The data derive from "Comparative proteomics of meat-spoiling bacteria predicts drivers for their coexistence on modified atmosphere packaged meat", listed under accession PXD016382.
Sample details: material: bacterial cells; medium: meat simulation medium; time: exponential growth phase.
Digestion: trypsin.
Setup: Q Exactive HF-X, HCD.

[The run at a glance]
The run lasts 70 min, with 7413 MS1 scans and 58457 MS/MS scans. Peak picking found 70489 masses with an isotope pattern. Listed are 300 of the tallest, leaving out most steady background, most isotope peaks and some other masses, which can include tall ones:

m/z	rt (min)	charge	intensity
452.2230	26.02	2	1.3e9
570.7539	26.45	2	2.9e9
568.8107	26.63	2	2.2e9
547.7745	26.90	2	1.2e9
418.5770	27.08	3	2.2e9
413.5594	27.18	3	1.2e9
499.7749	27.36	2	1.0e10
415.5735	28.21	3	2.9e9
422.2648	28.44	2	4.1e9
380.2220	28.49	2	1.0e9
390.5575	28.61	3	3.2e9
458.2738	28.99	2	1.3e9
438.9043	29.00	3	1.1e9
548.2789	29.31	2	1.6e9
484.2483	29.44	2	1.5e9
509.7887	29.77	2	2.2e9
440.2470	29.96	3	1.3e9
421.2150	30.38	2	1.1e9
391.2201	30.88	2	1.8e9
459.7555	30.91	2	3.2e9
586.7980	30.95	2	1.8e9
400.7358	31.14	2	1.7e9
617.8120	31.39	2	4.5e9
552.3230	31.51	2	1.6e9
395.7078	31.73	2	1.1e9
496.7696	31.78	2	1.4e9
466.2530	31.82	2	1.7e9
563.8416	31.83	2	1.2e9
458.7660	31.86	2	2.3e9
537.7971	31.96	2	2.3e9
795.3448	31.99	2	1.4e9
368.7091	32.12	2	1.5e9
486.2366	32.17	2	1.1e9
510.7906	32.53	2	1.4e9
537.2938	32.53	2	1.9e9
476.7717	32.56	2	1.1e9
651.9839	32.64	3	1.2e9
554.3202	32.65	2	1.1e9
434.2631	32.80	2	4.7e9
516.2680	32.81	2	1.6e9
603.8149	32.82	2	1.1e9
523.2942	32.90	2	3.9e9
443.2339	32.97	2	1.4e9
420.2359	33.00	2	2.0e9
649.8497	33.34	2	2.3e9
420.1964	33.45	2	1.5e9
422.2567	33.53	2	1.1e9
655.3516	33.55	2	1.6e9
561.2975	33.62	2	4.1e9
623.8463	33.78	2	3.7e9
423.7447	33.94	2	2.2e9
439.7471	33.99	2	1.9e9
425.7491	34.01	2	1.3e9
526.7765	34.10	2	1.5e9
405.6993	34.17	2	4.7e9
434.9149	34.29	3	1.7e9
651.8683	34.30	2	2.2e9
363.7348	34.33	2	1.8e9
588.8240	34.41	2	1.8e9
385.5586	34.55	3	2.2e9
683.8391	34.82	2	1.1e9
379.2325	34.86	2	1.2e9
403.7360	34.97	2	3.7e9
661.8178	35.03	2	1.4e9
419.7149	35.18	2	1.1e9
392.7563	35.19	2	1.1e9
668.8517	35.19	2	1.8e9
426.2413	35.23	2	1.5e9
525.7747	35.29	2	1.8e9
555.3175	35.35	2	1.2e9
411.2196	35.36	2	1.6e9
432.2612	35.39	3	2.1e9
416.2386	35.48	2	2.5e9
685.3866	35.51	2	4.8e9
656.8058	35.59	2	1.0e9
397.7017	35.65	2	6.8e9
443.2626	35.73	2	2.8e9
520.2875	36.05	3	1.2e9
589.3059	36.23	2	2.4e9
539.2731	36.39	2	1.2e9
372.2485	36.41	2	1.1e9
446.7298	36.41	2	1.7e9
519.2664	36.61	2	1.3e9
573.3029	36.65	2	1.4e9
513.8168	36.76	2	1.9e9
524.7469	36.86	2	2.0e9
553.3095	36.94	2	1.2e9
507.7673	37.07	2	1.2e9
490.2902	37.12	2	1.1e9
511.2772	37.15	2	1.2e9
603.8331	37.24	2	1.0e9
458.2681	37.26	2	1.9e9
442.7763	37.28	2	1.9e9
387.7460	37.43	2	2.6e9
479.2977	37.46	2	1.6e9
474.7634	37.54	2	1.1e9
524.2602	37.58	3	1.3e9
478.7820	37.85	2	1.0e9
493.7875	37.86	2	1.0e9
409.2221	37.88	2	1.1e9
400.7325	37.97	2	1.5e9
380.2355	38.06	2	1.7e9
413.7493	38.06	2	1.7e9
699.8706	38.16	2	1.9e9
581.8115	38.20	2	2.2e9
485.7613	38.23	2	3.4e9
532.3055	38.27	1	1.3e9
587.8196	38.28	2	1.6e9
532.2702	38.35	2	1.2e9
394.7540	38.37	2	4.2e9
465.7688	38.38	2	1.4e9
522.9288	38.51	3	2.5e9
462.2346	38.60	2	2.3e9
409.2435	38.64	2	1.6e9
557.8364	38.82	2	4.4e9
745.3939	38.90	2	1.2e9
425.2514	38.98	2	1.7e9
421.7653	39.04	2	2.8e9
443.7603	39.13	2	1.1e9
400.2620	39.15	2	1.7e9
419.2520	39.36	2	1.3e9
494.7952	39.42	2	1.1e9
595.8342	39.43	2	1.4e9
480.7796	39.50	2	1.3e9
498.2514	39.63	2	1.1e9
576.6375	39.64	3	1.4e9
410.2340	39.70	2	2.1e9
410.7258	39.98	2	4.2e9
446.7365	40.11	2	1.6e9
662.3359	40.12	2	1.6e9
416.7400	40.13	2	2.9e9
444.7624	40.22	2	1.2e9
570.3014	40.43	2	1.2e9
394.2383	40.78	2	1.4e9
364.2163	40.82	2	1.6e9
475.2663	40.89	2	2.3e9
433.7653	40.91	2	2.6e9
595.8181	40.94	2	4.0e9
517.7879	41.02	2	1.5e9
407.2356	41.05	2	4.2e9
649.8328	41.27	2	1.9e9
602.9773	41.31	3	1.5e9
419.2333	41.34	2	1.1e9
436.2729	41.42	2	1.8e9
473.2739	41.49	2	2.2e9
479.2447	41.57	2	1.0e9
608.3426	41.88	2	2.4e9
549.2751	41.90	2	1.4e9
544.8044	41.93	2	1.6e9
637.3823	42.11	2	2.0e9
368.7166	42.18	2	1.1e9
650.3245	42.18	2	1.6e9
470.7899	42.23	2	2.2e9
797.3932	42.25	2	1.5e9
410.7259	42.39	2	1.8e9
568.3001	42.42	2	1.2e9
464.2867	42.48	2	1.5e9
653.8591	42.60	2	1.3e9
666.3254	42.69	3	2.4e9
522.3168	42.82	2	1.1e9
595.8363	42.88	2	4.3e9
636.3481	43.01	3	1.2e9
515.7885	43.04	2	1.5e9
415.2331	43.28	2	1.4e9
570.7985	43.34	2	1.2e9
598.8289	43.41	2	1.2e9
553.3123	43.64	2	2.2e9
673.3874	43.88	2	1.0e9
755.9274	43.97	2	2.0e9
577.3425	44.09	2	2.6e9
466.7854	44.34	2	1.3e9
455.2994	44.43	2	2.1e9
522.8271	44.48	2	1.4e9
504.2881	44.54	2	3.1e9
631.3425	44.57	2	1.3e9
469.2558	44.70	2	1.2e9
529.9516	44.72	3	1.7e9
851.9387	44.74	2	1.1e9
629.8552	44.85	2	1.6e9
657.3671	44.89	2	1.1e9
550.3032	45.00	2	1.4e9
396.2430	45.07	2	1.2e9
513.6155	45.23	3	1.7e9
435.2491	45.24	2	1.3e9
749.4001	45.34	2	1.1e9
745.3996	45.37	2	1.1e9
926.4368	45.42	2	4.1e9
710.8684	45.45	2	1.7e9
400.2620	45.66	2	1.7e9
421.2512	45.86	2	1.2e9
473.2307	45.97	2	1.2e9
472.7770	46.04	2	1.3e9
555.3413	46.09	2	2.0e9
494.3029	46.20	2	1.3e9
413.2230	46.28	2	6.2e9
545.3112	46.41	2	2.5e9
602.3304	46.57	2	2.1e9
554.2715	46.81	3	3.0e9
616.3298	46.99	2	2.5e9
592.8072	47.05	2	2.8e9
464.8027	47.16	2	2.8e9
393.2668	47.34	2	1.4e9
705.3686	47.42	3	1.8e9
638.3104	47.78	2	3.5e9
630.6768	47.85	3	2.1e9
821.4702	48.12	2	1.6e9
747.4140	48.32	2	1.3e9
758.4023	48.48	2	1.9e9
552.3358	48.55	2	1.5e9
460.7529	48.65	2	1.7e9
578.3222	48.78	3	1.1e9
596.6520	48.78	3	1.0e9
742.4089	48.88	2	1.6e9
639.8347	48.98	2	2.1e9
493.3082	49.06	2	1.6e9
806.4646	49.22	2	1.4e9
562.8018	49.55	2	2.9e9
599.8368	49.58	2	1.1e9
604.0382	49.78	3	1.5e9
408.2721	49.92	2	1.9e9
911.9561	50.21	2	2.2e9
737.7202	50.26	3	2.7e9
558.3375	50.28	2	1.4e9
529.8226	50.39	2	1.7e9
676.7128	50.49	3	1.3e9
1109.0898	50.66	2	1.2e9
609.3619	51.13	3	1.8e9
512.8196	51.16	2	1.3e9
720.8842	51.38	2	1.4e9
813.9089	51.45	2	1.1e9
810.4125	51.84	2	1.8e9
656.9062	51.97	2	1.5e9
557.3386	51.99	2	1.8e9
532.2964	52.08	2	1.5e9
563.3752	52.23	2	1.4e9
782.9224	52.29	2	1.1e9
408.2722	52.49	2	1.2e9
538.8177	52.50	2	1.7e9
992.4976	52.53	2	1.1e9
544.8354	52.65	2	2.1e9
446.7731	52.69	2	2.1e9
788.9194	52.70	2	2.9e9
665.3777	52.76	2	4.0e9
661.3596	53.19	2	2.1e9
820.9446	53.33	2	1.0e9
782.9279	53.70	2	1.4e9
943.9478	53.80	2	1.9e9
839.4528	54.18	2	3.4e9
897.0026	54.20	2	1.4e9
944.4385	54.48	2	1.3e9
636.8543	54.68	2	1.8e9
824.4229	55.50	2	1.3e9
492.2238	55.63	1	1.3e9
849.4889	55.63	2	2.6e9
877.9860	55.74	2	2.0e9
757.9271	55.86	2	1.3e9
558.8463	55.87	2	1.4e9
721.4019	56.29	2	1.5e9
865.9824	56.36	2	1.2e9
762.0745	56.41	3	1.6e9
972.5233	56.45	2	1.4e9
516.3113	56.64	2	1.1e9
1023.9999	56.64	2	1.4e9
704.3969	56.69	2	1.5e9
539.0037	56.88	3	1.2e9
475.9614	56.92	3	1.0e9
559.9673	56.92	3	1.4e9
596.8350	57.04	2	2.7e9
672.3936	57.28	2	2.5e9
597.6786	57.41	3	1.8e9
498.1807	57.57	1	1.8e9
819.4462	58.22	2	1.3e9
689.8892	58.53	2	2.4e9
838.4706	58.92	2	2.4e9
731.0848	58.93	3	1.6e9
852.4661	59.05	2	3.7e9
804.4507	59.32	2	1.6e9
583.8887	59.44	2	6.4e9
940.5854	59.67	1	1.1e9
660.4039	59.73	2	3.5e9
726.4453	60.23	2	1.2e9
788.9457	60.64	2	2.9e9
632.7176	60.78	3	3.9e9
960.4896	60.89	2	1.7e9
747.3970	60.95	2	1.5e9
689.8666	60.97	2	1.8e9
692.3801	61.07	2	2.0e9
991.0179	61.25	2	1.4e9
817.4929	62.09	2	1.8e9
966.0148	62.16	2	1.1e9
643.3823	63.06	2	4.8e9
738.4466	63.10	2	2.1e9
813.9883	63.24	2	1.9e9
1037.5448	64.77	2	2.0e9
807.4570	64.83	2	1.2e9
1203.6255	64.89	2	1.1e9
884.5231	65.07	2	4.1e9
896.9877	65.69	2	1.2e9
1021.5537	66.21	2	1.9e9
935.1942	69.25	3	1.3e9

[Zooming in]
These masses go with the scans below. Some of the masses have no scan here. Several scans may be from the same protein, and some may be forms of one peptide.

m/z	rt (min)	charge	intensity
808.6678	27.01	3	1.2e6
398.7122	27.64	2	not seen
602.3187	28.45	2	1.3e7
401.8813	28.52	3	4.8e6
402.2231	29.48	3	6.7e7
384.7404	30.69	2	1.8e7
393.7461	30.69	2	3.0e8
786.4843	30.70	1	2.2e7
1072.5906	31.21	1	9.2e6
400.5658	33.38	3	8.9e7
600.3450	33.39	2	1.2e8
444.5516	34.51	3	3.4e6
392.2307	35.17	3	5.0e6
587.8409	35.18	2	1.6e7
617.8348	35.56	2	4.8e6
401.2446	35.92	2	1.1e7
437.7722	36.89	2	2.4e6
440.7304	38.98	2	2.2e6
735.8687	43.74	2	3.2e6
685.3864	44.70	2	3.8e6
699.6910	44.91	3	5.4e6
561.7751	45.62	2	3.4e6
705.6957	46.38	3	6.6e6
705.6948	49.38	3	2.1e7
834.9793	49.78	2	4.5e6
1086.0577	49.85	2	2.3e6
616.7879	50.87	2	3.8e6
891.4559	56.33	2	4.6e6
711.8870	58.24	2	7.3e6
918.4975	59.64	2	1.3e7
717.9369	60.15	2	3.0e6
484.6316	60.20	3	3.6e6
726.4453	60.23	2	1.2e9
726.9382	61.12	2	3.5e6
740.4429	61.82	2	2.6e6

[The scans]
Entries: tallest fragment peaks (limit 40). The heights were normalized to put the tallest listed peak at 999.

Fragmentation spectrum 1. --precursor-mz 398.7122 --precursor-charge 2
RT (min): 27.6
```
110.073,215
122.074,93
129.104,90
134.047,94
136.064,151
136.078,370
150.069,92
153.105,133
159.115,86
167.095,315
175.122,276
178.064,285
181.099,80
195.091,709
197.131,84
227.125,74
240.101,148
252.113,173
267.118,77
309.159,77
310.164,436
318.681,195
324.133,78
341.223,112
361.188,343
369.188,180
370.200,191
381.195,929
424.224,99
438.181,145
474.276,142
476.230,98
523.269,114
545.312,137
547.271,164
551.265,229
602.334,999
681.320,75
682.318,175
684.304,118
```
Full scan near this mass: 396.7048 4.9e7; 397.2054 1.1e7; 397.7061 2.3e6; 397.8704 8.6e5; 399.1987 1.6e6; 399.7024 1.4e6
Possible identities: no reliable match

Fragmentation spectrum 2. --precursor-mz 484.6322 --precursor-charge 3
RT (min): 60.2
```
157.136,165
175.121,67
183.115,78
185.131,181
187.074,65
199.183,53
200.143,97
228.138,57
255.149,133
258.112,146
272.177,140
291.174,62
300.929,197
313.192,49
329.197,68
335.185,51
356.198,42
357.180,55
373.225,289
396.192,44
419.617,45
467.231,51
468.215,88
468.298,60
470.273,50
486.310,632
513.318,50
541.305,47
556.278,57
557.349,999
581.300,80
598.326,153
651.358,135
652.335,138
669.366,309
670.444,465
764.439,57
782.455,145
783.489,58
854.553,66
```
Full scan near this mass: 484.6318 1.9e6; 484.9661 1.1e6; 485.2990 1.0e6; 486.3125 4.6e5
Possible identities:
1. QVGEAIAILALTPR 99%
Labelled peaks:
```
157.136,165 internal AI-CO
175.121,67 y1
183.115,78 ?
185.131,181 internal AI
187.074,65 internal GE
199.183,53 ?
200.143,97 a2
228.138,57 b2
255.149,133 y2-NH3
258.112,146 internal GEA
272.177,140 y2
291.174,62 ?
300.929,197 ?
313.192,49 ?
329.197,68 ?
335.185,51 ?
356.198,42 y3-NH3
357.180,55 internal VGEA
373.225,289 y3
396.192,44 b4-H2O
419.617,45 ?
467.231,51 b5-H2O
468.215,88 b5-NH3
468.298,60 y4-H2O
470.273,50 ?
486.310,632 y4
513.318,50 ?
541.305,47 ?
556.278,57 ?
557.349,999 y5
581.300,80 b6-NH3
598.326,153 b6
651.358,135 b7-H2O
652.335,138 b7-NH3
669.366,309 b7
670.444,465 ?
764.439,57 b8-H2O
782.455,145 b8
783.489,58 ?
854.553,66 y8
```

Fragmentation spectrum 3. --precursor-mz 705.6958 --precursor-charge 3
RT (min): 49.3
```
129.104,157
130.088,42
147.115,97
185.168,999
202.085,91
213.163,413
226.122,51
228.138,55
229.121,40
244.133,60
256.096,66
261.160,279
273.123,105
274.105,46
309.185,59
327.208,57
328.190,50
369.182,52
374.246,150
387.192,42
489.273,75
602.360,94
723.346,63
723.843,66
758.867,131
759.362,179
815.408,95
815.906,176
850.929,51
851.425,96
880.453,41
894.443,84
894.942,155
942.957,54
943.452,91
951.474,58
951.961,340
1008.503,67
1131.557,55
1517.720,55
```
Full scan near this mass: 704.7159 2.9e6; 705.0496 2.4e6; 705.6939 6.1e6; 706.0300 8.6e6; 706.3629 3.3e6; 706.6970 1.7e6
Possible identities:
1. VLN[Deamidated]SAIANAEHNYDLDINK 50%
2. VLNSAIAN[Deamidated]AEHNYDLDINK 40%
Labelled peaks under the best match:
```
129.104,157 y1-H2O
130.088,42 y1-NH3
147.115,97 y1
185.168,999 a2
202.085,91 ?
213.163,413 b2
226.122,51 ?
228.138,55 internal IN
229.121,40 internal LN[Deamidated]
244.133,60 y2-NH3
256.096,66 ?
261.160,279 y2
273.123,105 ?
274.105,46 ?
309.185,59 ?
327.208,57 ?
328.190,50 b3
369.182,52 ?
374.246,150 y3
387.192,42 internal LN[Deamidated]SA
489.273,75 y4
602.360,94 y5
723.346,63 y12++
723.843,66 y12++ isotope
758.867,131 y13++
759.362,179 y13++ isotope
815.408,95 y14++
815.906,176 y14++ isotope
850.929,51 y15++
851.425,96 y15++ isotope
880.453,41 y7
894.443,84 y16++
894.942,155 y16++ isotope
942.957,54 y17-H2O++
943.452,91 y17-NH3++
951.474,58 ?
951.961,340 y17++
1008.503,67 y18++
1131.557,55 y9
1517.720,55 ?
```

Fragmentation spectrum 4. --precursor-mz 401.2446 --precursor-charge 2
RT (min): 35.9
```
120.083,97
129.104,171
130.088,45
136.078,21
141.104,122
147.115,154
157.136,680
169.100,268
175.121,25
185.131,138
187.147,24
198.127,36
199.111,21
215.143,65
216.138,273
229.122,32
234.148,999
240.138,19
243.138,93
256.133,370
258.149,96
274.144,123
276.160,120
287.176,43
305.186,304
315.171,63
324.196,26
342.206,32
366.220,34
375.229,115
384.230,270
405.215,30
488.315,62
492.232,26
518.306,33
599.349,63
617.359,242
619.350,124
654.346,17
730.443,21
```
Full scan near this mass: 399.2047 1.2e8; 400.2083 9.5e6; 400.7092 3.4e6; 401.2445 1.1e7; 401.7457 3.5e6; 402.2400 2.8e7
Possible identities:
1. AIEIVEK 99%
Labelled peaks:
```
120.083,97 ?
129.104,171 y1-H2O
130.088,45 y1-NH3
136.078,21 ?
141.104,122 ?
147.115,154 y1
157.136,680 a2
169.100,268 ?
175.121,25 ?
185.131,138 b2
187.147,24 ?
198.127,36 ?
199.111,21 ?
215.143,65 ?
216.138,273 ?
229.122,32 ?
234.148,999 ?
240.138,19 ?
243.138,93 ?
256.133,370 ?
258.149,96 y2-H2O
274.144,123 ?
276.160,120 y2
287.176,43 ?
305.186,304 ?
315.171,63 ?
324.196,26 internal EIV-H2O
342.206,32 internal EIV
366.220,34 ?
375.229,115 y3
384.230,270 ?
405.215,30 ?
488.315,62 y4
492.232,26 ?
518.306,33 ?
599.349,63 y5-H2O
617.359,242 y5
619.350,124 ?
654.346,17 ?
730.443,21 y6
```

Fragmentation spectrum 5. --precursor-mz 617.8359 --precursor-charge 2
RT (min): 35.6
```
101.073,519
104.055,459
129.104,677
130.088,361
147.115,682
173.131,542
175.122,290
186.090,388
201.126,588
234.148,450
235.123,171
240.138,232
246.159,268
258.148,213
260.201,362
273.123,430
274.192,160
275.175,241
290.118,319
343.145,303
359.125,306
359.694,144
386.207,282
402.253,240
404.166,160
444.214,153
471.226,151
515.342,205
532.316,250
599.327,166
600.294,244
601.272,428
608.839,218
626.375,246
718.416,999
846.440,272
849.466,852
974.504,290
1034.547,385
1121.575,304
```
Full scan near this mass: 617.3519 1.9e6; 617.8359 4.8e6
Possible identities:
1. LSGQMVSGQISK 99%
Labelled peaks:
```
101.073,519 immonium Q
104.055,459 immonium M
129.104,677 y1-H2O
130.088,361 y1-NH3
147.115,682 y1
173.131,542 a2
175.122,290 ?
186.090,388 internal GQ
201.126,588 b2
234.148,450 y2
235.123,171 ?
240.138,232 b3-H2O
246.159,268 ?
258.148,213 b3
260.201,362 ?
273.123,430 internal SGQ
274.192,160 ?
275.175,241 ?
290.118,319 ?
343.145,303 ?
359.125,306 ?
359.694,144 ?
386.207,282 b4
402.253,240 ?
404.166,160 internal SGQM
444.214,153 ?
471.226,151 ?
515.342,205 ?
532.316,250 y5
599.327,166 ?
600.294,244 ?
601.272,428 ?
608.839,218 prec-H2O++
626.375,246 ?
718.416,999 y7
846.440,272 ?
849.466,852 y8
974.504,290 ?
1034.547,385 y10
1121.575,304 y11
```

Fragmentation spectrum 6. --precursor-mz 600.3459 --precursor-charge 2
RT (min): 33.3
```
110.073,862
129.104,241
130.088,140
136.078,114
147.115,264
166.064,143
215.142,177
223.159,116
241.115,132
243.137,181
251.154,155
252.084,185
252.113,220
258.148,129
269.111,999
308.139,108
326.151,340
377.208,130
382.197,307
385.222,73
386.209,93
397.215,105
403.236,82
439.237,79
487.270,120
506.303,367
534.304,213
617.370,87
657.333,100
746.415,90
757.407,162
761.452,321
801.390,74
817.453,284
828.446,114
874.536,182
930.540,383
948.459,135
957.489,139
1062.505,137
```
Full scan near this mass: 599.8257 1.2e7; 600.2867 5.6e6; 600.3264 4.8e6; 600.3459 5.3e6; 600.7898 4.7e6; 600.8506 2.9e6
Possible identities:
1. TSHISVVVTEK 99%
Labelled peaks:
```
110.073,862 immonium H
129.104,241 y1-H2O
130.088,140 y1-NH3
136.078,114 ?
147.115,264 y1
166.064,143 ?
215.142,177 ?
223.159,116 ?
241.115,132 ?
243.137,181 ?
251.154,155 ?
252.084,185 ?
252.113,220 ?
258.148,129 y2-H2O
269.111,999 ?
308.139,108 b3-H2O
326.151,340 b3
377.208,130 y3
382.197,307 ?
385.222,73 ?
386.209,93 ?
397.215,105 ?
403.236,82 b8-H2O++
439.237,79 b4
487.270,120 ?
506.303,367 y9++
534.304,213 ?
617.370,87 ?
657.333,100 ?
746.415,90 ?
757.407,162 ?
761.452,321 y7
801.390,74 ?
817.453,284 ?
828.446,114 ?
874.536,182 y8
930.540,383 ?
948.459,135 ?
957.489,139 ?
1062.505,137 ?
```
Probably mixed in: MHLAETIQQK, charge 2, m/z 599.83; its peaks: b2 = 269.111, b3 = 382.197, y5 = 617.370, y6 = 746.415, y7 = 817.453, y8 = 930.540

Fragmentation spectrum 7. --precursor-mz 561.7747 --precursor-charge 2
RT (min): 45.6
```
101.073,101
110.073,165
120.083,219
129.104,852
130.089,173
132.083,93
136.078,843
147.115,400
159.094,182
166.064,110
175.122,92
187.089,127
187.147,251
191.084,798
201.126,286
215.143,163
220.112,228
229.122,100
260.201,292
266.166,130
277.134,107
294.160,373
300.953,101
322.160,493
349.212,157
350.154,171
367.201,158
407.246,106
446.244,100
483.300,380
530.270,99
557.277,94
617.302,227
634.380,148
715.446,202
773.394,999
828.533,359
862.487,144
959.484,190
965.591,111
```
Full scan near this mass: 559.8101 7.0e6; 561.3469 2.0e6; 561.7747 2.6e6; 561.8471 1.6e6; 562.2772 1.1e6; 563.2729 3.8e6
Possible identities:
1. YWGVSYGYK 99%
Labelled peaks:
```
101.073,101 ?
110.073,165 ?
120.083,219 ?
129.104,852 y1-H2O
130.089,173 y1-NH3
132.083,93 ?
136.078,843 immonium Y
147.115,400 y1
159.094,182 immonium W
166.064,110 ?
175.122,92 ?
187.089,127 ?
187.147,251 ?
191.084,798 ?
201.126,286 ?
215.143,163 ?
220.112,228 ?
229.122,100 ?
260.201,292 ?
266.166,130 ?
277.134,107 ?
294.160,373 ?
300.953,101 ?
322.160,493 a2
349.212,157 ?
350.154,171 b2
367.201,158 y3
407.246,106 ?
446.244,100 ?
483.300,380 ?
530.270,99 y4
557.277,94 ?
617.302,227 y5
634.380,148 ?
715.446,202 ?
773.394,999 y7
828.533,359 ?
862.487,144 ?
959.484,190 y8
965.591,111 ?
```

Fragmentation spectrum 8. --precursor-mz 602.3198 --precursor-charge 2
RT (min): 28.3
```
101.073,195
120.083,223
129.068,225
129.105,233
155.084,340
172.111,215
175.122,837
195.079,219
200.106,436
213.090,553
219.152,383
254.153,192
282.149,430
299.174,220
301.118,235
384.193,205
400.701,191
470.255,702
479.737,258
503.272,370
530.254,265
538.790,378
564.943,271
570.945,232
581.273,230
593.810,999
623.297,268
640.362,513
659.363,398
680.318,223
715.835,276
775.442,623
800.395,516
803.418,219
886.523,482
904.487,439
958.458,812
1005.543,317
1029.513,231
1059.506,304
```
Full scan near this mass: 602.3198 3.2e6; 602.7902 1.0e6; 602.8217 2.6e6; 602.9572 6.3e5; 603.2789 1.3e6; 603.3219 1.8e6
Possible identities:
1. RLYPEGSPER 90%
Labelled peaks:
```
101.073,195 ?
120.083,223 ?
129.068,225 ?
129.105,233 ?
155.084,340 ?
172.111,215 ?
175.122,837 y1
195.079,219 ?
200.106,436 ?
213.090,553 ?
219.152,383 ?
254.153,192 ?
282.149,430 ?
299.174,220 ?
301.118,235 ?
384.193,205 y3-NH3
400.701,191 ?
470.255,702 ?
479.737,258 ?
503.272,370 ?
530.254,265 ?
538.790,378 ?
564.943,271 ?
570.945,232 ?
581.273,230 ?
593.810,999 ?
623.297,268 ?
640.362,513 ?
659.363,398 b5
680.318,223 ?
715.835,276 ?
775.442,623 ?
800.395,516 ?
803.418,219 b7
886.523,482 ?
904.487,439 ?
958.458,812 ?
1005.543,317 ?
1029.513,231 b9
1059.506,304 ?
```

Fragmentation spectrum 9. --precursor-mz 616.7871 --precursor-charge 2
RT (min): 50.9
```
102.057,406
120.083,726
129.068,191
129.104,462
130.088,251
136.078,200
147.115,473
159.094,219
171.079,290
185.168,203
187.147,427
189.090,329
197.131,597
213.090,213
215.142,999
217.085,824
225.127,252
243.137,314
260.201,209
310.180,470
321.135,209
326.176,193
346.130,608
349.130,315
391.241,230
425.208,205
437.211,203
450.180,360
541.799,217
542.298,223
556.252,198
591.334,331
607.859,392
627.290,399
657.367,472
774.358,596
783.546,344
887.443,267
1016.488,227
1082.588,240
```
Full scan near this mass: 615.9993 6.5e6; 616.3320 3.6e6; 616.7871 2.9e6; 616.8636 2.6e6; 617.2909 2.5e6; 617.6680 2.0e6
Possible identities:
1. TDELFAMDYK 99%
Labelled peaks:
```
102.057,406 immonium E
120.083,726 immonium F
129.068,191 ?
129.104,462 y1-H2O
130.088,251 y1-NH3
136.078,200 immonium Y
147.115,473 y1
159.094,219 ?
171.079,290 ?
185.168,203 ?
187.147,427 ?
189.090,329 a2
197.131,597 ?
213.090,213 ?
215.142,999 internal EL-CO
217.085,824 b2
225.127,252 internal EL-H2O
243.137,314 internal EL
260.201,209 ?
310.180,470 y2
321.135,209 ?
326.176,193 ?
346.130,608 b3
349.130,315 ?
391.241,230 ?
425.208,205 y3
437.211,203 ?
450.180,360 ?
541.799,217 ?
542.298,223 ?
556.252,198 y4
591.334,331 ?
607.859,392 ?
627.290,399 y5
657.367,472 ?
774.358,596 y6
783.546,344 ?
887.443,267 y7
1016.488,227 y8
1082.588,240 ?
```

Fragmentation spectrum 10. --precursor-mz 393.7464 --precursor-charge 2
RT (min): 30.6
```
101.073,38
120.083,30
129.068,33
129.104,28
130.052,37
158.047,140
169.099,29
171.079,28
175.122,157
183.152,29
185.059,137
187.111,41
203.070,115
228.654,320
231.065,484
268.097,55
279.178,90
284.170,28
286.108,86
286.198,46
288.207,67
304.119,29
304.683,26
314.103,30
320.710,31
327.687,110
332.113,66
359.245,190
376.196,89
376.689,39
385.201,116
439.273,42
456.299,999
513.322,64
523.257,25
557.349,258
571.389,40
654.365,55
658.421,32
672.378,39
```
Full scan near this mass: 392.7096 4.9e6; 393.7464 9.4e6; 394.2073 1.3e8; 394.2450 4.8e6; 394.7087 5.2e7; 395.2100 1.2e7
Possible identities:
1. GASPIITK 90%
Labelled peaks:
```
101.073,38 a2
120.083,30 ?
129.068,33 b2
129.104,28 ?
130.052,37 ?
158.047,140 ?
169.099,29 ?
171.079,28 ?
175.122,157 ?
183.152,29 ?
185.059,137 ?
187.111,41 ?
203.070,115 ?
228.654,320 ?
231.065,484 ?
268.097,55 ?
279.178,90 ?
284.170,28 ?
286.108,86 ?
286.198,46 y5++
288.207,67 ?
304.119,29 ?
304.683,26 ?
314.103,30 ?
320.710,31 y6-H2O++
327.687,110 ?
332.113,66 ?
359.245,190 ?
376.196,89 ?
376.689,39 ?
385.201,116 ?
439.273,42 ?
456.299,999 ?
513.322,64 ?
523.257,25 ?
557.349,258 ?
571.389,40 y5
654.365,55 ?
658.421,32 y6
672.378,39 ?
```

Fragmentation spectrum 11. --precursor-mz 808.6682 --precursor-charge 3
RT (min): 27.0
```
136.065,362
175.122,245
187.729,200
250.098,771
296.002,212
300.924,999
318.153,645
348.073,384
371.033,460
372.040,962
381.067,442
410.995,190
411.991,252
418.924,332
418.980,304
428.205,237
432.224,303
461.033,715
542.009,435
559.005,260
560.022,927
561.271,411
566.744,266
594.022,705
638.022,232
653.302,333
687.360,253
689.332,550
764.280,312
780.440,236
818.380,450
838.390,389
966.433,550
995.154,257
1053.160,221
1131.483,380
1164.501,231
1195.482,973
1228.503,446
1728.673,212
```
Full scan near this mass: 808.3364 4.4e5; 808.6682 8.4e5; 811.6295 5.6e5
Possible identities: not identified

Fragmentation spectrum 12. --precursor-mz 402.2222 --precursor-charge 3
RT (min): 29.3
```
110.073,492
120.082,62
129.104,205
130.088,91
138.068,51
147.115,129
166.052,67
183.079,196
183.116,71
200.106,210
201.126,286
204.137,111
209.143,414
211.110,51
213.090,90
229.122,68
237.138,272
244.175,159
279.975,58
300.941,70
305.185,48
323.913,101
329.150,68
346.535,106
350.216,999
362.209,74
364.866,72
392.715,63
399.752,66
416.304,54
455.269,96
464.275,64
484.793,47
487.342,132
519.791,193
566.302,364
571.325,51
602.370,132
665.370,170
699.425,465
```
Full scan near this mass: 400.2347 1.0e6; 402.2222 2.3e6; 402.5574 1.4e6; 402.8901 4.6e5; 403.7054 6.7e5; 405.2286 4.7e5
Possible identities: not identified

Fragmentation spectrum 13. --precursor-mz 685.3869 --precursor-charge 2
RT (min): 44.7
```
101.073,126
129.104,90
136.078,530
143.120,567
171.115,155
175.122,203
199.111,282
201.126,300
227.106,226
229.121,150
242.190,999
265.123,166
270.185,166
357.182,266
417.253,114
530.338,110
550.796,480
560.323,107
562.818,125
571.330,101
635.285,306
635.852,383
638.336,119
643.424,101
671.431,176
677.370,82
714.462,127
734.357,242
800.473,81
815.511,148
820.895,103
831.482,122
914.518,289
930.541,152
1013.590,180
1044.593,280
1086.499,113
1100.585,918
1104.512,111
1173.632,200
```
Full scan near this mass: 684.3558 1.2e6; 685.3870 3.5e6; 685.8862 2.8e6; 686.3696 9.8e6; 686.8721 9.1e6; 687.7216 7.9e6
Possible identities:
1. DIQVNEGPTLKR 99%
Labelled peaks:
```
101.073,126 immonium Q
129.104,90 ?
136.078,530 ?
143.120,567 ?
171.115,155 ?
175.122,203 y1
199.111,282 ?
201.126,300 a2
227.106,226 ?
229.121,150 b2
242.190,999 ?
265.123,166 ?
270.185,166 ?
357.182,266 b3
417.253,114 ?
530.338,110 ?
550.796,480 ?
560.323,107 ?
562.818,125 y10-NH3++
571.330,101 y10++
635.285,306 ?
635.852,383 ?
638.336,119 ?
643.424,101 ?
671.431,176 y6
677.370,82 ?
714.462,127 ?
734.357,242 ?
800.473,81 y7
815.511,148 ?
820.895,103 ?
831.482,122 ?
914.518,289 y8
930.541,152 ?
1013.590,180 y9
1044.593,280 ?
1086.499,113 ?
1100.585,918 ?
1104.512,111 ?
1173.632,200 ?
```

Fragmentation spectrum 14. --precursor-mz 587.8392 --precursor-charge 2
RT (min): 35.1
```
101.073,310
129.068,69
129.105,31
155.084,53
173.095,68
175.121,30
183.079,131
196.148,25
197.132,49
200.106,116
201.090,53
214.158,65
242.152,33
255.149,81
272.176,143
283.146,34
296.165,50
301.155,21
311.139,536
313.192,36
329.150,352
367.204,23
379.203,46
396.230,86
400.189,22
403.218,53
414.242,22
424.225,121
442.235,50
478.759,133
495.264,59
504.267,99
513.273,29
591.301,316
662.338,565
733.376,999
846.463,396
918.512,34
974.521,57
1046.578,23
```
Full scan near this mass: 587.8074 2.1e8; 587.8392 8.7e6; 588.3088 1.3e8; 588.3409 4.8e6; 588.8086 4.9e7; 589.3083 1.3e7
Possible identities:
1. KQETAVFVPR 90%
Labelled peaks:
```
101.073,310 ?
129.068,69 ?
129.105,31 ?
155.084,53 ?
173.095,68 ?
175.121,30 y1
183.079,131 ?
196.148,25 ?
197.132,49 ?
200.106,116 ?
201.090,53 ?
214.158,65 ?
242.152,33 ?
255.149,81 y2-NH3
272.176,143 y2
283.146,34 ?
296.165,50 ?
301.155,21 ?
311.139,536 ?
313.192,36 ?
329.150,352 ?
367.204,23 ?
379.203,46 ?
396.230,86 ?
400.189,22 ?
403.218,53 ?
414.242,22 ?
424.225,121 ?
442.235,50 ?
478.759,133 ?
495.264,59 ?
504.267,99 ?
513.273,29 ?
591.301,316 ?
662.338,565 ?
733.376,999 ?
846.463,396 ?
918.512,34 y8
974.521,57 ?
1046.578,23 y9
```

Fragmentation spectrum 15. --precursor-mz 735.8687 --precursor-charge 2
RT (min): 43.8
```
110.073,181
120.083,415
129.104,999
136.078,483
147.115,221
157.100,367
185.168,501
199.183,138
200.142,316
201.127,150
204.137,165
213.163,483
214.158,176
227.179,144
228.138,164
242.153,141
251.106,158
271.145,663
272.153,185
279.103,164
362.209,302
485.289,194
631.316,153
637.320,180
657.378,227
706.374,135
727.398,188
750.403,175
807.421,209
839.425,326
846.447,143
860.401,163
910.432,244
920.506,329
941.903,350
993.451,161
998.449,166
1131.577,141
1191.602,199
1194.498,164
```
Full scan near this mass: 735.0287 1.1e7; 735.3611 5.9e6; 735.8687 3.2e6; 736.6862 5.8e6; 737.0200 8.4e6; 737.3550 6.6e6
Possible identities:
1. YDN[Deamidated]GVLTSTEEIK as its M+1 isotope 80%
Labelled peaks:
```
110.073,181 ?
120.083,415 ?
129.104,999 y1-H2O
136.078,483 immonium Y
147.115,221 y1
157.100,367 ?
185.168,501 ?
199.183,138 ?
200.142,316 ?
201.127,150 ?
204.137,165 ?
213.163,483 ?
214.158,176 ?
227.179,144 ?
228.138,164 ?
242.153,141 ?
251.106,158 a2
271.145,663 ?
272.153,185 ?
279.103,164 b2
362.209,302 ?
485.289,194 ?
631.316,153 ?
637.320,180 ?
657.378,227 ?
706.374,135 y6
727.398,188 ?
750.403,175 ?
807.421,209 y7
839.425,326 ?
846.447,143 ?
860.401,163 ?
910.432,244 ?
920.506,329 y8
941.903,350 ?
993.451,161 ?
998.449,166 ?
1131.577,141 ?
1191.602,199 ?
1194.498,164 ?
```

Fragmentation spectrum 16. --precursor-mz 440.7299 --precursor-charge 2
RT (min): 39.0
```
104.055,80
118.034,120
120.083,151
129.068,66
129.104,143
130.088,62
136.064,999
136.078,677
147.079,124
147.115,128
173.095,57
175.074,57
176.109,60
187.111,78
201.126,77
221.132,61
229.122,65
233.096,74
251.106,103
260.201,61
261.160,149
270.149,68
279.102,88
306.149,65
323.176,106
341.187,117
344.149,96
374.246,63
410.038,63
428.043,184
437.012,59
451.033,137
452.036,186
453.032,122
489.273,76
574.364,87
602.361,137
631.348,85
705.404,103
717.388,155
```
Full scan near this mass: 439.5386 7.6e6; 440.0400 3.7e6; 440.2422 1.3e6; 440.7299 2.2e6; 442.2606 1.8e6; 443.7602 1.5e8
Possible identities:
1. YDLDINK 99%
Labelled peaks:
```
104.055,80 ?
118.034,120 ?
120.083,151 ?
129.068,66 ?
129.104,143 y1-H2O
130.088,62 y1-NH3
136.064,999 ?
136.078,677 immonium Y
147.079,124 ?
147.115,128 y1
173.095,57 ?
175.074,57 ?
176.109,60 ?
187.111,78 ?
201.126,77 ?
221.132,61 ?
229.122,65 ?
233.096,74 ?
251.106,103 a2
260.201,61 ?
261.160,149 y2
270.149,68 ?
279.102,88 b2
306.149,65 ?
323.176,106 ?
341.187,117 ?
344.149,96 internal DLD
374.246,63 y3
410.038,63 ?
428.043,184 ?
437.012,59 ?
451.033,137 ?
452.036,186 ?
453.032,122 ?
489.273,76 y4
574.364,87 ?
602.361,137 y5
631.348,85 ?
705.404,103 ?
717.388,155 y6
```

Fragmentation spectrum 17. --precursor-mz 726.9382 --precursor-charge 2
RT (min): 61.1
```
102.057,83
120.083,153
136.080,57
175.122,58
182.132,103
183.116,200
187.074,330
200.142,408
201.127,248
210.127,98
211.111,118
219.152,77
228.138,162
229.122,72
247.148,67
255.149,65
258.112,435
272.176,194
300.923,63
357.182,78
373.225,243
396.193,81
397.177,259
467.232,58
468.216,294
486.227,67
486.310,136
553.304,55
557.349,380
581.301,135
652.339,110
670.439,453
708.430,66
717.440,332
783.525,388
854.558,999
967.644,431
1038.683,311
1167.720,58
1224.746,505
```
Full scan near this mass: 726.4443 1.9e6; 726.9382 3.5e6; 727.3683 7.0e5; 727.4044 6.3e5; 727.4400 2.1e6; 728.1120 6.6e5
Possible identities:
1. QVGEAIAILALTPR as its M+1 isotope 85%
Labelled peaks:
```
102.057,83 immonium E
120.083,153 ?
136.080,57 ?
175.122,58 y1
182.132,103 ?
183.116,200 ?
187.074,330 internal GE
200.142,408 a2
201.127,248 ?
210.127,98 b2-H2O
211.111,118 b2-NH3
219.152,77 ?
228.138,162 b2
229.122,72 ?
247.148,67 ?
255.149,65 y2-NH3
258.112,435 internal GEA
272.176,194 y2
300.923,63 ?
357.182,78 internal VGEA
373.225,243 y3
396.193,81 b4-H2O
397.177,259 b4-NH3
467.232,58 b5-H2O
468.216,294 b5-NH3
486.227,67 ?
486.310,136 y4
553.304,55 ?
557.349,380 y5
581.301,135 b6-NH3
652.339,110 b7-NH3
670.439,453 y6
708.430,66 ?
717.440,332 prec-H2O++
783.525,388 y7
854.558,999 y8
967.644,431 y9
1038.683,311 y10
1167.720,58 y11
1224.746,505 y12
```

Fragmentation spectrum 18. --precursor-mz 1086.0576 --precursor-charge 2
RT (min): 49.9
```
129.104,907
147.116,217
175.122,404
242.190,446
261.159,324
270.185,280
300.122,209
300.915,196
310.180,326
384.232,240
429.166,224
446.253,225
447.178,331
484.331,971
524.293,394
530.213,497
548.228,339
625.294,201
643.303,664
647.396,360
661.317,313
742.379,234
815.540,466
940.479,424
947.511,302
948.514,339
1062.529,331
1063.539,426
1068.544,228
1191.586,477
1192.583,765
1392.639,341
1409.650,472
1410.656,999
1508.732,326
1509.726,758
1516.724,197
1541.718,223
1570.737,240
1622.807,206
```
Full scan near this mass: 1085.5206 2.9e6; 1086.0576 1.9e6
Possible identities:
1. [Carbamidomethyl]-VLNSAIANAEHNYDLDINK 35%
Labelled peaks:
```
129.104,907 a1
147.116,217 y1
175.122,404 ?
242.190,446 a2
261.159,324 y2
270.185,280 b2
300.122,209 ?
300.915,196 ?
310.180,326 ?
384.232,240 b3
429.166,224 ?
446.253,225 ?
447.178,331 ?
484.331,971 ?
524.293,394 b5-H2O
530.213,497 ?
548.228,339 ?
625.294,201 ?
643.303,664 ?
647.396,360 ?
661.317,313 ?
742.379,234 ?
815.540,466 ?
940.479,424 ?
947.511,302 ?
948.514,339 ?
1062.529,331 ?
1063.539,426 ?
1068.544,228 ?
1191.586,477 ?
1192.583,765 ?
1392.639,341 ?
1409.650,472 ?
1410.656,999 ?
1508.732,326 ?
1509.726,758 ?
1516.724,197 y13
1541.718,223 ?
1570.737,240 ?
1622.807,206 ?
```

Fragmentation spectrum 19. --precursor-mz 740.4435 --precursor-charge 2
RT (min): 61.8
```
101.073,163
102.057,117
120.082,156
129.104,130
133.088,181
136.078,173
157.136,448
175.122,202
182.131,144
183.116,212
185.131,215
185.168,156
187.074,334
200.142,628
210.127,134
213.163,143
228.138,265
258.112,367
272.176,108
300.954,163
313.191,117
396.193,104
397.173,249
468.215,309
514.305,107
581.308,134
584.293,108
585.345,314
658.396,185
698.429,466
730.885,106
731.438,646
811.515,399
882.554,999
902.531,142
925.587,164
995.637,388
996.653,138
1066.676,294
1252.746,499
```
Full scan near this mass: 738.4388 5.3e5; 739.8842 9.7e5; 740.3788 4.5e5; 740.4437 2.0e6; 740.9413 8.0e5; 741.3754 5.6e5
Compared with scan 2, the neutral mass is about 28.00 Da heavier. Shared peaks include that scan's b2, y1 and y2. Shifted by that mass: that scan's y4 to 514.305, y5 to 585.345, y8 to 882.554.
Possible identities:
1. QVGEAIAILALT[Formyl]PR 90%
Labelled peaks:
```
101.073,163 a1
102.057,117 immonium E
120.082,156 ?
129.104,130 ?
133.088,181 ?
136.078,173 ?
157.136,448 internal AI-CO
175.122,202 y1
182.131,144 ?
183.116,212 ?
185.131,215 internal AI
185.168,156 ?
187.074,334 internal GE
200.142,628 a2
210.127,134 b2-H2O
213.163,143 ?
228.138,265 b2
258.112,367 internal GEA
272.176,108 y2
300.954,163 ?
313.191,117 ?
396.193,104 b4-H2O
397.173,249 b4-NH3
468.215,309 b5-NH3
514.305,107 y4
581.308,134 b6-NH3
584.293,108 ?
585.345,314 y5
658.396,185 ?
698.429,466 y6
730.885,106 ?
731.438,646 prec-H2O++
811.515,399 y7
882.554,999 y8
902.531,142 ?
925.587,164 ?
995.637,388 y9
996.653,138 ?
1066.676,294 y10
1252.746,499 y12
```

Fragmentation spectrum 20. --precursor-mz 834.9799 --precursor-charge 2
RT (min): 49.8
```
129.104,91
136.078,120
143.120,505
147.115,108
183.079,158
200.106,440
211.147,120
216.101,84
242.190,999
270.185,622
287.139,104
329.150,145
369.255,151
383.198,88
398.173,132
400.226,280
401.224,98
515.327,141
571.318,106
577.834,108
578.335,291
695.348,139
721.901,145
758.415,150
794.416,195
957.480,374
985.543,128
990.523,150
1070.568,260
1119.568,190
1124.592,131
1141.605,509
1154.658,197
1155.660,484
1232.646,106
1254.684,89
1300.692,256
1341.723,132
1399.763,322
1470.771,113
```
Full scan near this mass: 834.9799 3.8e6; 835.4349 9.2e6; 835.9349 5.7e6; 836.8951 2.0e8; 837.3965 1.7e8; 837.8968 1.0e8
Possible identities:
1. [Carbamidomethyl]-LVVSDIQVNEGPTLK 65%
Labelled peaks:
```
129.104,91 y1-H2O
136.078,120 ?
143.120,505 a1
147.115,108 y1
183.079,158 ?
200.106,440 ?
211.147,120 ?
216.101,84 ?
242.190,999 a2
270.185,622 b2
287.139,104 ?
329.150,145 ?
369.255,151 b3
383.198,88 ?
398.173,132 internal NEGP
400.226,280 ?
401.224,98 ?
515.327,141 y5
571.318,106 b5
577.834,108 ?
578.335,291 ?
695.348,139 ?
721.901,145 ?
758.415,150 y7
794.416,195 ?
957.480,374 ?
985.543,128 y9
990.523,150 ?
1070.568,260 ?
1119.568,190 ?
1124.592,131 ?
1141.605,509 ?
1154.658,197 ?
1155.660,484 ?
1232.646,106 ?
1254.684,89 ?
1300.692,256 y12
1341.723,132 ?
1399.763,322 y13
1470.771,113 ?
```

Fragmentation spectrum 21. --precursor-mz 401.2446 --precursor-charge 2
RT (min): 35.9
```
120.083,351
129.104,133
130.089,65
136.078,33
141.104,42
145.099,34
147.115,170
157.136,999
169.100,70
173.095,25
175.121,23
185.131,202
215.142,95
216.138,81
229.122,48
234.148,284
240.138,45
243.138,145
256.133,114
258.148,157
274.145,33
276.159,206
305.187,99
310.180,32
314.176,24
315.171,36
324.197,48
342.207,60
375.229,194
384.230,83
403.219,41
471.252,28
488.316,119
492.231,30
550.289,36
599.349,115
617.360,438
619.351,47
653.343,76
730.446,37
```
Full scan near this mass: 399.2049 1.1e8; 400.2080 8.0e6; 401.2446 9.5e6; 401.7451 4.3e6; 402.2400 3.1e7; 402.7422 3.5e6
Same precursor as scan 4 and at about the same time. Shared peaks include scan 4's b2, y1, y2, y3, y4, y5 and y6.
Possible identities:
1. AIEIVEK 99%
Labelled peaks:
```
120.083,351 ?
129.104,133 y1-H2O
130.089,65 y1-NH3
136.078,33 ?
141.104,42 ?
145.099,34 ?
147.115,170 y1
157.136,999 a2
169.100,70 ?
173.095,25 ?
175.121,23 ?
185.131,202 b2
215.142,95 internal IE-CO
216.138,81 ?
229.122,48 internal VE
234.148,284 ?
240.138,45 ?
243.138,145 internal IE
256.133,114 ?
258.148,157 y2-H2O
274.145,33 ?
276.159,206 y2
305.187,99 ?
310.180,32 ?
314.176,24 b3
315.171,36 ?
324.197,48 internal EIV-H2O
342.207,60 internal EIV
375.229,194 y3
384.230,83 ?
403.219,41 ?
471.252,28 internal EIVE
488.316,119 y4
492.231,30 ?
550.289,36 ?
599.349,115 y5-H2O
617.360,438 y5
619.351,47 ?
653.343,76 ?
730.446,37 y6
```

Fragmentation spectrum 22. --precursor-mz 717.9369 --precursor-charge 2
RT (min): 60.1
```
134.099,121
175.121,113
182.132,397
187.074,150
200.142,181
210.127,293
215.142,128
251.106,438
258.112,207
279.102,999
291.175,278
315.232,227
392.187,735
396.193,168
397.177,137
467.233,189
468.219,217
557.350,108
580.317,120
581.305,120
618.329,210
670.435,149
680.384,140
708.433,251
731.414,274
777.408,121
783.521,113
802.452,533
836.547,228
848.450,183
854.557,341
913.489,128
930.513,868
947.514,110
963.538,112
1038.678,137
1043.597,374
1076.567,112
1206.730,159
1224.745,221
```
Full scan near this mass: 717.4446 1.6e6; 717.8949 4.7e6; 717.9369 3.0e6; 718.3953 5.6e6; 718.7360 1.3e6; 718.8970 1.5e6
Relative to scan 2, this peptide measures about 17.02 Da lighter. The peaks in common include that scan's y1, y5 and y8. Shifted by that mass: scan 2's b6 to 581.305.
Possible identities:
1. [Gln->pyro-Glu]-QVGEAIAILALTPR 90%
Labelled peaks:
```
134.099,121 ?
175.121,113 y1
182.132,397 ?
187.074,150 ?
200.142,181 ?
210.127,293 ?
215.142,128 ?
251.106,438 b3-NH3
258.112,207 internal GEA
279.102,999 ?
291.175,278 ?
315.232,227 ?
392.187,735 ?
396.193,168 ?
397.177,137 b4
467.233,189 ?
468.219,217 b5
557.350,108 y5
580.317,120 ?
581.305,120 b6
618.329,210 ?
670.435,149 y6
680.384,140 ?
708.433,251 ?
731.414,274 ?
777.408,121 ?
783.521,113 y7
802.452,533 ?
836.547,228 y8-H2O
848.450,183 ?
854.557,341 y8
913.489,128 ?
930.513,868 ?
947.514,110 ?
963.538,112 ?
1038.678,137 y10
1043.597,374 ?
1076.567,112 ?
1206.730,159 y12-H2O
1224.745,221 y12
```
Probably mixed in: DYLIQALNEVTR, charge 2, m/z 717.89; its peaks: b2 = 279.102, b3 = 392.187, y5 = 618.329, y6 = 731.414, y7 = 802.452, y8 = 930.513, y9 = 1043.597

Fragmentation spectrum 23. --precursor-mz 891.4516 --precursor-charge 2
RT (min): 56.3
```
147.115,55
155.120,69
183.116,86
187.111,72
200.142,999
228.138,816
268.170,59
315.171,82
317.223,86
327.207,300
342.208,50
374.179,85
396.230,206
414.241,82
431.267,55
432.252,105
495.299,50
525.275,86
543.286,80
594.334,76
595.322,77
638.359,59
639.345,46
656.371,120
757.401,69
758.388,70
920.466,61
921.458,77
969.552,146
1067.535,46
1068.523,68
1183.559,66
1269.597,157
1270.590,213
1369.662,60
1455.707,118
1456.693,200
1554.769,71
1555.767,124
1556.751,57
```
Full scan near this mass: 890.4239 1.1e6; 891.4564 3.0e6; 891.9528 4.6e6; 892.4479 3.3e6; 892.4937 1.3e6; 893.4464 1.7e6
Possible identities:
1. NIVSVSDFYYYNGIK 99%
Labelled peaks:
```
147.115,55 y1
155.120,69 ?
183.116,86 ?
187.111,72 internal VS
200.142,999 a2
228.138,816 b2
268.170,59 ?
315.171,82 ?
317.223,86 y3
327.207,300 b3
342.208,50 ?
374.179,85 ?
396.230,206 b4-H2O
414.241,82 b4
431.267,55 y4
432.252,105 ?
495.299,50 b5-H2O
525.275,86 ?
543.286,80 ?
594.334,76 y5
595.322,77 ?
638.359,59 ?
639.345,46 ?
656.371,120 ?
757.401,69 y6
758.388,70 ?
920.466,61 y7
921.458,77 ?
969.552,146 ?
1067.535,46 y8
1068.523,68 ?
1183.559,66 ?
1269.597,157 y10
1270.590,213 y10 isotope
1369.662,60 ?
1455.707,118 y12
1456.693,200 ?
1554.769,71 y13
1555.767,124 y13 isotope
1556.751,57 ?
```

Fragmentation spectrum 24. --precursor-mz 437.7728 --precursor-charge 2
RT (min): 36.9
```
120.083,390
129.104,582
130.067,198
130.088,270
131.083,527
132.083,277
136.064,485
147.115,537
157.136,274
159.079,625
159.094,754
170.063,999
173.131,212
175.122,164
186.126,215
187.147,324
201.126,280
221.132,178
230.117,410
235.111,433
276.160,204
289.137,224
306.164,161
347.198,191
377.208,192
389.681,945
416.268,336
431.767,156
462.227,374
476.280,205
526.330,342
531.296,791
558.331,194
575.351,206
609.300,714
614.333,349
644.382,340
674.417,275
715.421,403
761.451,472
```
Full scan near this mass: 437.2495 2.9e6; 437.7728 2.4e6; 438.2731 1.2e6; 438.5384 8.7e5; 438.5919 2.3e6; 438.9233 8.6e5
Relative to scan 6, the neutral mass is about 325.15 Da lighter. Recurring here: scan 6's y1, y3 and y7.
Possible identities:
1. ISVVVTEK 99%
Labelled peaks:
```
120.083,390 ?
129.104,582 y1-H2O
130.067,198 ?
130.088,270 y1-NH3
131.083,527 ?
132.083,277 ?
136.064,485 ?
147.115,537 y1
157.136,274 ?
159.079,625 ?
159.094,754 ?
170.063,999 ?
173.131,212 a2
175.122,164 ?
186.126,215 ?
187.147,324 ?
201.126,280 b2
221.132,178 ?
230.117,410 ?
235.111,433 ?
276.160,204 y2
289.137,224 ?
306.164,161 ?
347.198,191 ?
377.208,192 y3
389.681,945 ?
416.268,336 ?
431.767,156 ?
462.227,374 ?
476.280,205 y4
526.330,342 ?
531.296,791 ?
558.331,194 ?
575.351,206 y5
609.300,714 ?
614.333,349 ?
644.382,340 ?
674.417,275 y6
715.421,403 ?
761.451,472 y7
```

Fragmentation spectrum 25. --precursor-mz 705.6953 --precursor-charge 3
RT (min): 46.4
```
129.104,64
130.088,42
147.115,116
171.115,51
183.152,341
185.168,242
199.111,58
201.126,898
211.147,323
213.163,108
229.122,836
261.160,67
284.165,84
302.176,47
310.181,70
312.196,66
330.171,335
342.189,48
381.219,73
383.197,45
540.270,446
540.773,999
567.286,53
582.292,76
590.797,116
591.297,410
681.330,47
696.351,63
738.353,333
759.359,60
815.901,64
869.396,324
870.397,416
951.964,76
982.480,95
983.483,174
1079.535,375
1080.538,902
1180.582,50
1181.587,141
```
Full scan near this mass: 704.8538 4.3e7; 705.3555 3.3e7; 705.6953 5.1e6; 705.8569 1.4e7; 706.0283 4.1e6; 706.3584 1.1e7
Possible identities:
1. VLNSAIAN[Deamidated]AEHNYDLDINK 35%
2. VLNSAIANAEHN[Deamidated]YDLDINK 30%
3. VLNSAIANAEHNYDLDIN[Deamidated]K 5%
Labelled peaks under the best match:
```
129.104,64 y1-H2O
130.088,42 y1-NH3
147.115,116 y1
171.115,51 ?
183.152,341 ?
185.168,242 a2
199.111,58 ?
201.126,898 ?
211.147,323 ?
213.163,108 b2
229.122,836 ?
261.160,67 y2
284.165,84 ?
302.176,47 ?
310.181,70 b3-NH3
312.196,66 ?
330.171,335 ?
342.189,48 ?
381.219,73 ?
383.197,45 ?
540.270,446 ?
540.773,999 ?
567.286,53 ?
582.292,76 ?
590.797,116 ?
591.297,410 ?
681.330,47 ?
696.351,63 ?
738.353,333 ?
759.359,60 y13++
815.901,64 y14++
869.396,324 ?
870.397,416 ?
951.964,76 y17++
982.480,95 ?
983.483,174 ?
1079.535,375 ?
1080.538,902 ?
1180.582,50 ?
1181.587,141 ?
```

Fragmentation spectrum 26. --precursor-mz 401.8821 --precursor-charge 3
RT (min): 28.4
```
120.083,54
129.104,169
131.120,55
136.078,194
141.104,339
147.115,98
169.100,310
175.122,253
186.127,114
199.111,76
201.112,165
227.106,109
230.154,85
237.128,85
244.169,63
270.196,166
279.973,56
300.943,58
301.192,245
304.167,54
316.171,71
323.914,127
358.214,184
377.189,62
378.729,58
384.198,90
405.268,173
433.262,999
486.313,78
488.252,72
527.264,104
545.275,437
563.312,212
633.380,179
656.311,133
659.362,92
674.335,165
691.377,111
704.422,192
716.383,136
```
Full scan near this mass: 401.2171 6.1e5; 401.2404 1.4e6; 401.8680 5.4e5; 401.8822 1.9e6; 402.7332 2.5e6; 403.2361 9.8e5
Possible identities:
1. RLYPEGSPER 99%
Labelled peaks:
```
120.083,54 ?
129.104,169 ?
131.120,55 ?
136.078,194 immonium Y
141.104,339 ?
147.115,98 ?
169.100,310 ?
175.122,253 y1
186.127,114 ?
199.111,76 internal PE-CO
201.112,165 y3++
227.106,109 internal PE
230.154,85 ?
237.128,85 ?
244.169,63 ?
270.196,166 b2
279.973,56 ?
300.943,58 ?
301.192,245 ?
304.167,54 y2
316.171,71 ?
323.914,127 ?
358.214,184 ?
377.189,62 y7-H2O++
378.729,58 ?
384.198,90 y3-NH3
405.268,173 a3
433.262,999 b3
486.313,78 ?
488.252,72 y4
527.264,104 y5-H2O
545.275,437 y5
563.312,212 ?
633.380,179 ?
656.311,133 y6-H2O
659.362,92 b5
674.335,165 ?
691.377,111 ?
704.422,192 ?
716.383,136 b6
```

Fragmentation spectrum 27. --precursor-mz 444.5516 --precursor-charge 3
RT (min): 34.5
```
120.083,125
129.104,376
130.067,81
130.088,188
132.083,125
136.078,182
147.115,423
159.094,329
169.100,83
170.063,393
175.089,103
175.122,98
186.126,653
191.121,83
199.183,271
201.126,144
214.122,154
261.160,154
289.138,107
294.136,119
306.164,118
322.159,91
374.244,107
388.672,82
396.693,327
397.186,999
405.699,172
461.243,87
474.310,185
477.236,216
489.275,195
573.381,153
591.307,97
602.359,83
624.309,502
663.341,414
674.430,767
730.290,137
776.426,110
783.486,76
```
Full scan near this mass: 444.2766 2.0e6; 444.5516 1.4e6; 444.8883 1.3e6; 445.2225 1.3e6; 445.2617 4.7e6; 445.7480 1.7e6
Against scan 16, the neutral mass is about 451.19 Da heavier. Shared peaks include that scan's y1, y2, y3, y4 and y5. Moved by the same mass: scan 16's b2 to 730.290 (b6 here).
Possible identities:
1. AEHNYDLDINK 99%
Labelled peaks:
```
120.083,125 ?
129.104,376 y1-H2O
130.067,81 ?
130.088,188 y1-NH3
132.083,125 ?
136.078,182 immonium Y
147.115,423 y1
159.094,329 ?
169.100,83 ?
170.063,393 ?
175.089,103 ?
175.122,98 ?
186.126,653 ?
191.121,83 ?
199.183,271 ?
201.126,144 ?
214.122,154 ?
261.160,154 y2
289.138,107 ?
294.136,119 ?
306.164,118 ?
322.159,91 ?
374.244,107 y3
388.672,82 ?
396.693,327 ?
397.186,999 ?
405.699,172 ?
461.243,87 ?
474.310,185 ?
477.236,216 ?
489.275,195 y4
573.381,153 ?
591.307,97 ?
602.359,83 y5
624.309,502 ?
663.341,414 ?
674.430,767 ?
730.290,137 b6
776.426,110 ?
783.486,76 ?
```

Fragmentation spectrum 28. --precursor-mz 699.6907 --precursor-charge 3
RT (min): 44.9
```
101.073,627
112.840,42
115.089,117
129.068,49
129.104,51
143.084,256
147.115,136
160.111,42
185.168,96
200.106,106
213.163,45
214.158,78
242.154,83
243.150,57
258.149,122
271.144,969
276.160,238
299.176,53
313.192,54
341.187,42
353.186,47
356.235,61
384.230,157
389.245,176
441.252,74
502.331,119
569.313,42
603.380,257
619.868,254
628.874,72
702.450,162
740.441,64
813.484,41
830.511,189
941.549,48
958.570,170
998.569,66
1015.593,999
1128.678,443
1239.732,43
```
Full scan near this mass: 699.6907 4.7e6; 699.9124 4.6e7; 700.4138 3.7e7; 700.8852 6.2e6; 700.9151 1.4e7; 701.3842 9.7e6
Possible identities: unassigned

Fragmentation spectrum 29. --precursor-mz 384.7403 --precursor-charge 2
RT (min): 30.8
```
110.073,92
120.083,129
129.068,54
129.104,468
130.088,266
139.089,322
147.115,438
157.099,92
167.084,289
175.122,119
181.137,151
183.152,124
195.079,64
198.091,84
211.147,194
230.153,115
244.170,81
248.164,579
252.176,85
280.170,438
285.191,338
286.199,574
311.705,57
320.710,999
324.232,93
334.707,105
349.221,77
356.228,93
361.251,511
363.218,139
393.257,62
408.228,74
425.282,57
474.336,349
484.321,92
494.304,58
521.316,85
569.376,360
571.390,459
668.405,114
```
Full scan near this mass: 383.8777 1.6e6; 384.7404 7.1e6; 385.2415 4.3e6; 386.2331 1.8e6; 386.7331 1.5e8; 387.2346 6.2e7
Relative to scan 10, this peptide measures about 18.01 Da lighter. The peaks in common include scan 10's b2, y5 and y5++.
Possible identities:
1. GAS[Dehydrated]PIITK 90%
Labelled peaks:
```
110.073,92 ?
120.083,129 ?
129.068,54 b2
129.104,468 y1-H2O
130.088,266 y1-NH3
139.089,322 internal S[Dehydrated]P-CO
147.115,438 y1
157.099,92 ?
167.084,289 internal S[Dehydrated]P
175.122,119 ?
181.137,151 ?
183.152,124 internal PI-CO
195.079,64 ?
198.091,84 b3
211.147,194 internal PI
230.153,115 y2-H2O
244.170,81 ?
248.164,579 y2
252.176,85 ?
280.170,438 internal S[Dehydrated]PI
285.191,338 ?
286.199,574 y5++
311.705,57 y6-H2O++
320.710,999 y6++
324.232,93 internal PII
334.707,105 ?
349.221,77 ?
356.228,93 y7++
361.251,511 y3
363.218,139 ?
393.257,62 internal S[Dehydrated]PII
408.228,74 b5
425.282,57 internal PIIT
474.336,349 y4
484.321,92 ?
494.304,58 ?
521.316,85 b6
569.376,360 ?
571.390,459 y5
668.405,114 ?
```

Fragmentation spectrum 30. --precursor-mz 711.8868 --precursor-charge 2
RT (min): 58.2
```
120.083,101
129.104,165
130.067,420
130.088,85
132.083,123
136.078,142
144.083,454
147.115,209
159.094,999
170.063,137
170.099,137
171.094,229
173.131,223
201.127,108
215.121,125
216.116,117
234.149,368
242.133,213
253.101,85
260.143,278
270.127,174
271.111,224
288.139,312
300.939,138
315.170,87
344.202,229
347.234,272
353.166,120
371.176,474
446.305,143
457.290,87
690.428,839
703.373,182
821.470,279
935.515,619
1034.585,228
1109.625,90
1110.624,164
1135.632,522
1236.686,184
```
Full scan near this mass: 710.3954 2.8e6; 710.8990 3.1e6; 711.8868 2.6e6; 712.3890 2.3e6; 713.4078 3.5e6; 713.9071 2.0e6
Possible identities:
1. WTTVNMPFVLSK 99%
Labelled peaks:
```
120.083,101 immonium F
129.104,165 y1-H2O
130.067,420 ?
130.088,85 y1-NH3
132.083,123 ?
136.078,142 ?
144.083,454 ?
147.115,209 y1
159.094,999 immonium W
170.063,137 ?
170.099,137 ?
171.094,229 ?
173.131,223 internal TV-CO
201.127,108 internal TV
215.121,125 ?
216.116,117 ?
234.149,368 y2
242.133,213 ?
253.101,85 ?
260.143,278 a2
270.127,174 b2-H2O
271.111,224 ?
288.139,312 b2
300.939,138 ?
315.170,87 internal TVN
344.202,229 internal PFV
347.234,272 y3
353.166,120 ?
371.176,474 b3-H2O
446.305,143 y4
457.290,87 internal PFVL
690.428,839 y6
703.373,182 prec-NH3++
821.470,279 y7
935.515,619 y8
1034.585,228 y9
1109.625,90 ?
1110.624,164 ?
1135.632,522 y10
1236.686,184 y11
```

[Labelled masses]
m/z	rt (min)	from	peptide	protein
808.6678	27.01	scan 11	unknown	-
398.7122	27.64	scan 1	unknown	-
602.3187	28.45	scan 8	RLYPEGSPER	levG
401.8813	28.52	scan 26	RLYPEGSPER	levG
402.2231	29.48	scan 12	unknown	-
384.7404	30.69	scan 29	GAS[Dehydrated]PIITK	rplV
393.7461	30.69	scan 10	GASPIITK	rplV
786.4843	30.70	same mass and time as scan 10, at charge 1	GASPIITK	rplV
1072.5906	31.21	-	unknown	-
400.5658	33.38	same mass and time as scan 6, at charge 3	TSHISVVVTEK	rplV
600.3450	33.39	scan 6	TSHISVVVTEK	rplV
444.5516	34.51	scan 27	AEHNYDLDINK	rplV
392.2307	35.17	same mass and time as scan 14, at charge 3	KQETAVFVPR	Uncharacterized protein (A0A1D2KLT0)
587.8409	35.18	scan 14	KQETAVFVPR	Uncharacterized protein (A0A1D2KLT0)
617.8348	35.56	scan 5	LSGQMVSGQISK	Lipoprotein (A0A1D2LD85)
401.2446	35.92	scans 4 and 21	AIEIVEK	Uncharacterized protein (A0A1D2KLT0)
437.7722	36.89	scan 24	ISVVVTEK	rplV
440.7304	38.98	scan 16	YDLDINK	rplV
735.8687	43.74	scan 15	YDN[Deamidated]GVLTSTEEIK as its M+1 isotope (uncertain)	Lipoprotein (A0A1D2LD85), if the peptide is right
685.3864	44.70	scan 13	DIQVNEGPTLKR	rplV
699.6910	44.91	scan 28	unknown	-
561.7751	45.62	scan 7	YWGVSYGYK	levG
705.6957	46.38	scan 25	VLNSAIAN[Deamidated]AEHNYDLDINK (only a guess)	rplV, if the peptide is right
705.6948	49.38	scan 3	VLN[Deamidated]SAIANAEHNYDLDINK (site uncertain)	rplV
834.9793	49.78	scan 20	[Carbamidomethyl]-LVVSDIQVNEGPTLK (uncertain)	rplV, if the peptide is right
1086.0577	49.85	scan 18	[Carbamidomethyl]-VLNSAIANAEHNYDLDINK (only a guess)	rplV, if the peptide is right
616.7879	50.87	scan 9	TDELFAMDYK	Lipoprotein (A0A1D2LD85)
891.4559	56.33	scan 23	NIVSVSDFYYYNGIK	Uncharacterized protein (A0A1D2KLT0)
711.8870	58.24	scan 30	WTTVNMPFVLSK	levG
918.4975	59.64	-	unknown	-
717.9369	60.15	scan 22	[Gln->pyro-Glu]-QVGEAIAILALTPR	rplV
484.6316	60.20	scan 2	QVGEAIAILALTPR	rplV
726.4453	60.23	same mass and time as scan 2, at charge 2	QVGEAIAILALTPR	rplV
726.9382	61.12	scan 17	QVGEAIAILALTPR as its M+1 isotope	rplV
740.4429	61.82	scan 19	QVGEAIAILALT[Formyl]PR	rplV

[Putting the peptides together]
- Scans 2, 3, 6, 10, 13, 16, 17, 19, 22, 24, 27 and 29: 8 peptides of Large ribosomal subunit protein uL22 (rplV, A0A1D2LCI4). These scans cover residues 32-72, 77-88 and 104-114 of its 114 residues. Scans 18, 20 and 25 may belong here too.
- Scans 4, 14, 21 and 23: 3 peptides of Uncharacterized protein (BTBSAS_210002, A0A1D2KLT0). These scans cover residues 66-80, 93-102 and 126-132 of its 183 residues.
- Scans 5 and 9: 2 peptides of Lipoprotein (CNY62_11720, A0A1D2LD85). These scans cover residues 37-46 and 120-131 of its 191 residues. Scan 15 may belong here too.
- Scans 7, 8, 26 and 30: 3 peptides of PTS mannose transporter subunit IID (levG, A0A1D2KE59). These scans cover residues 51-60, 162-170 and 206-217 of its 281 residues.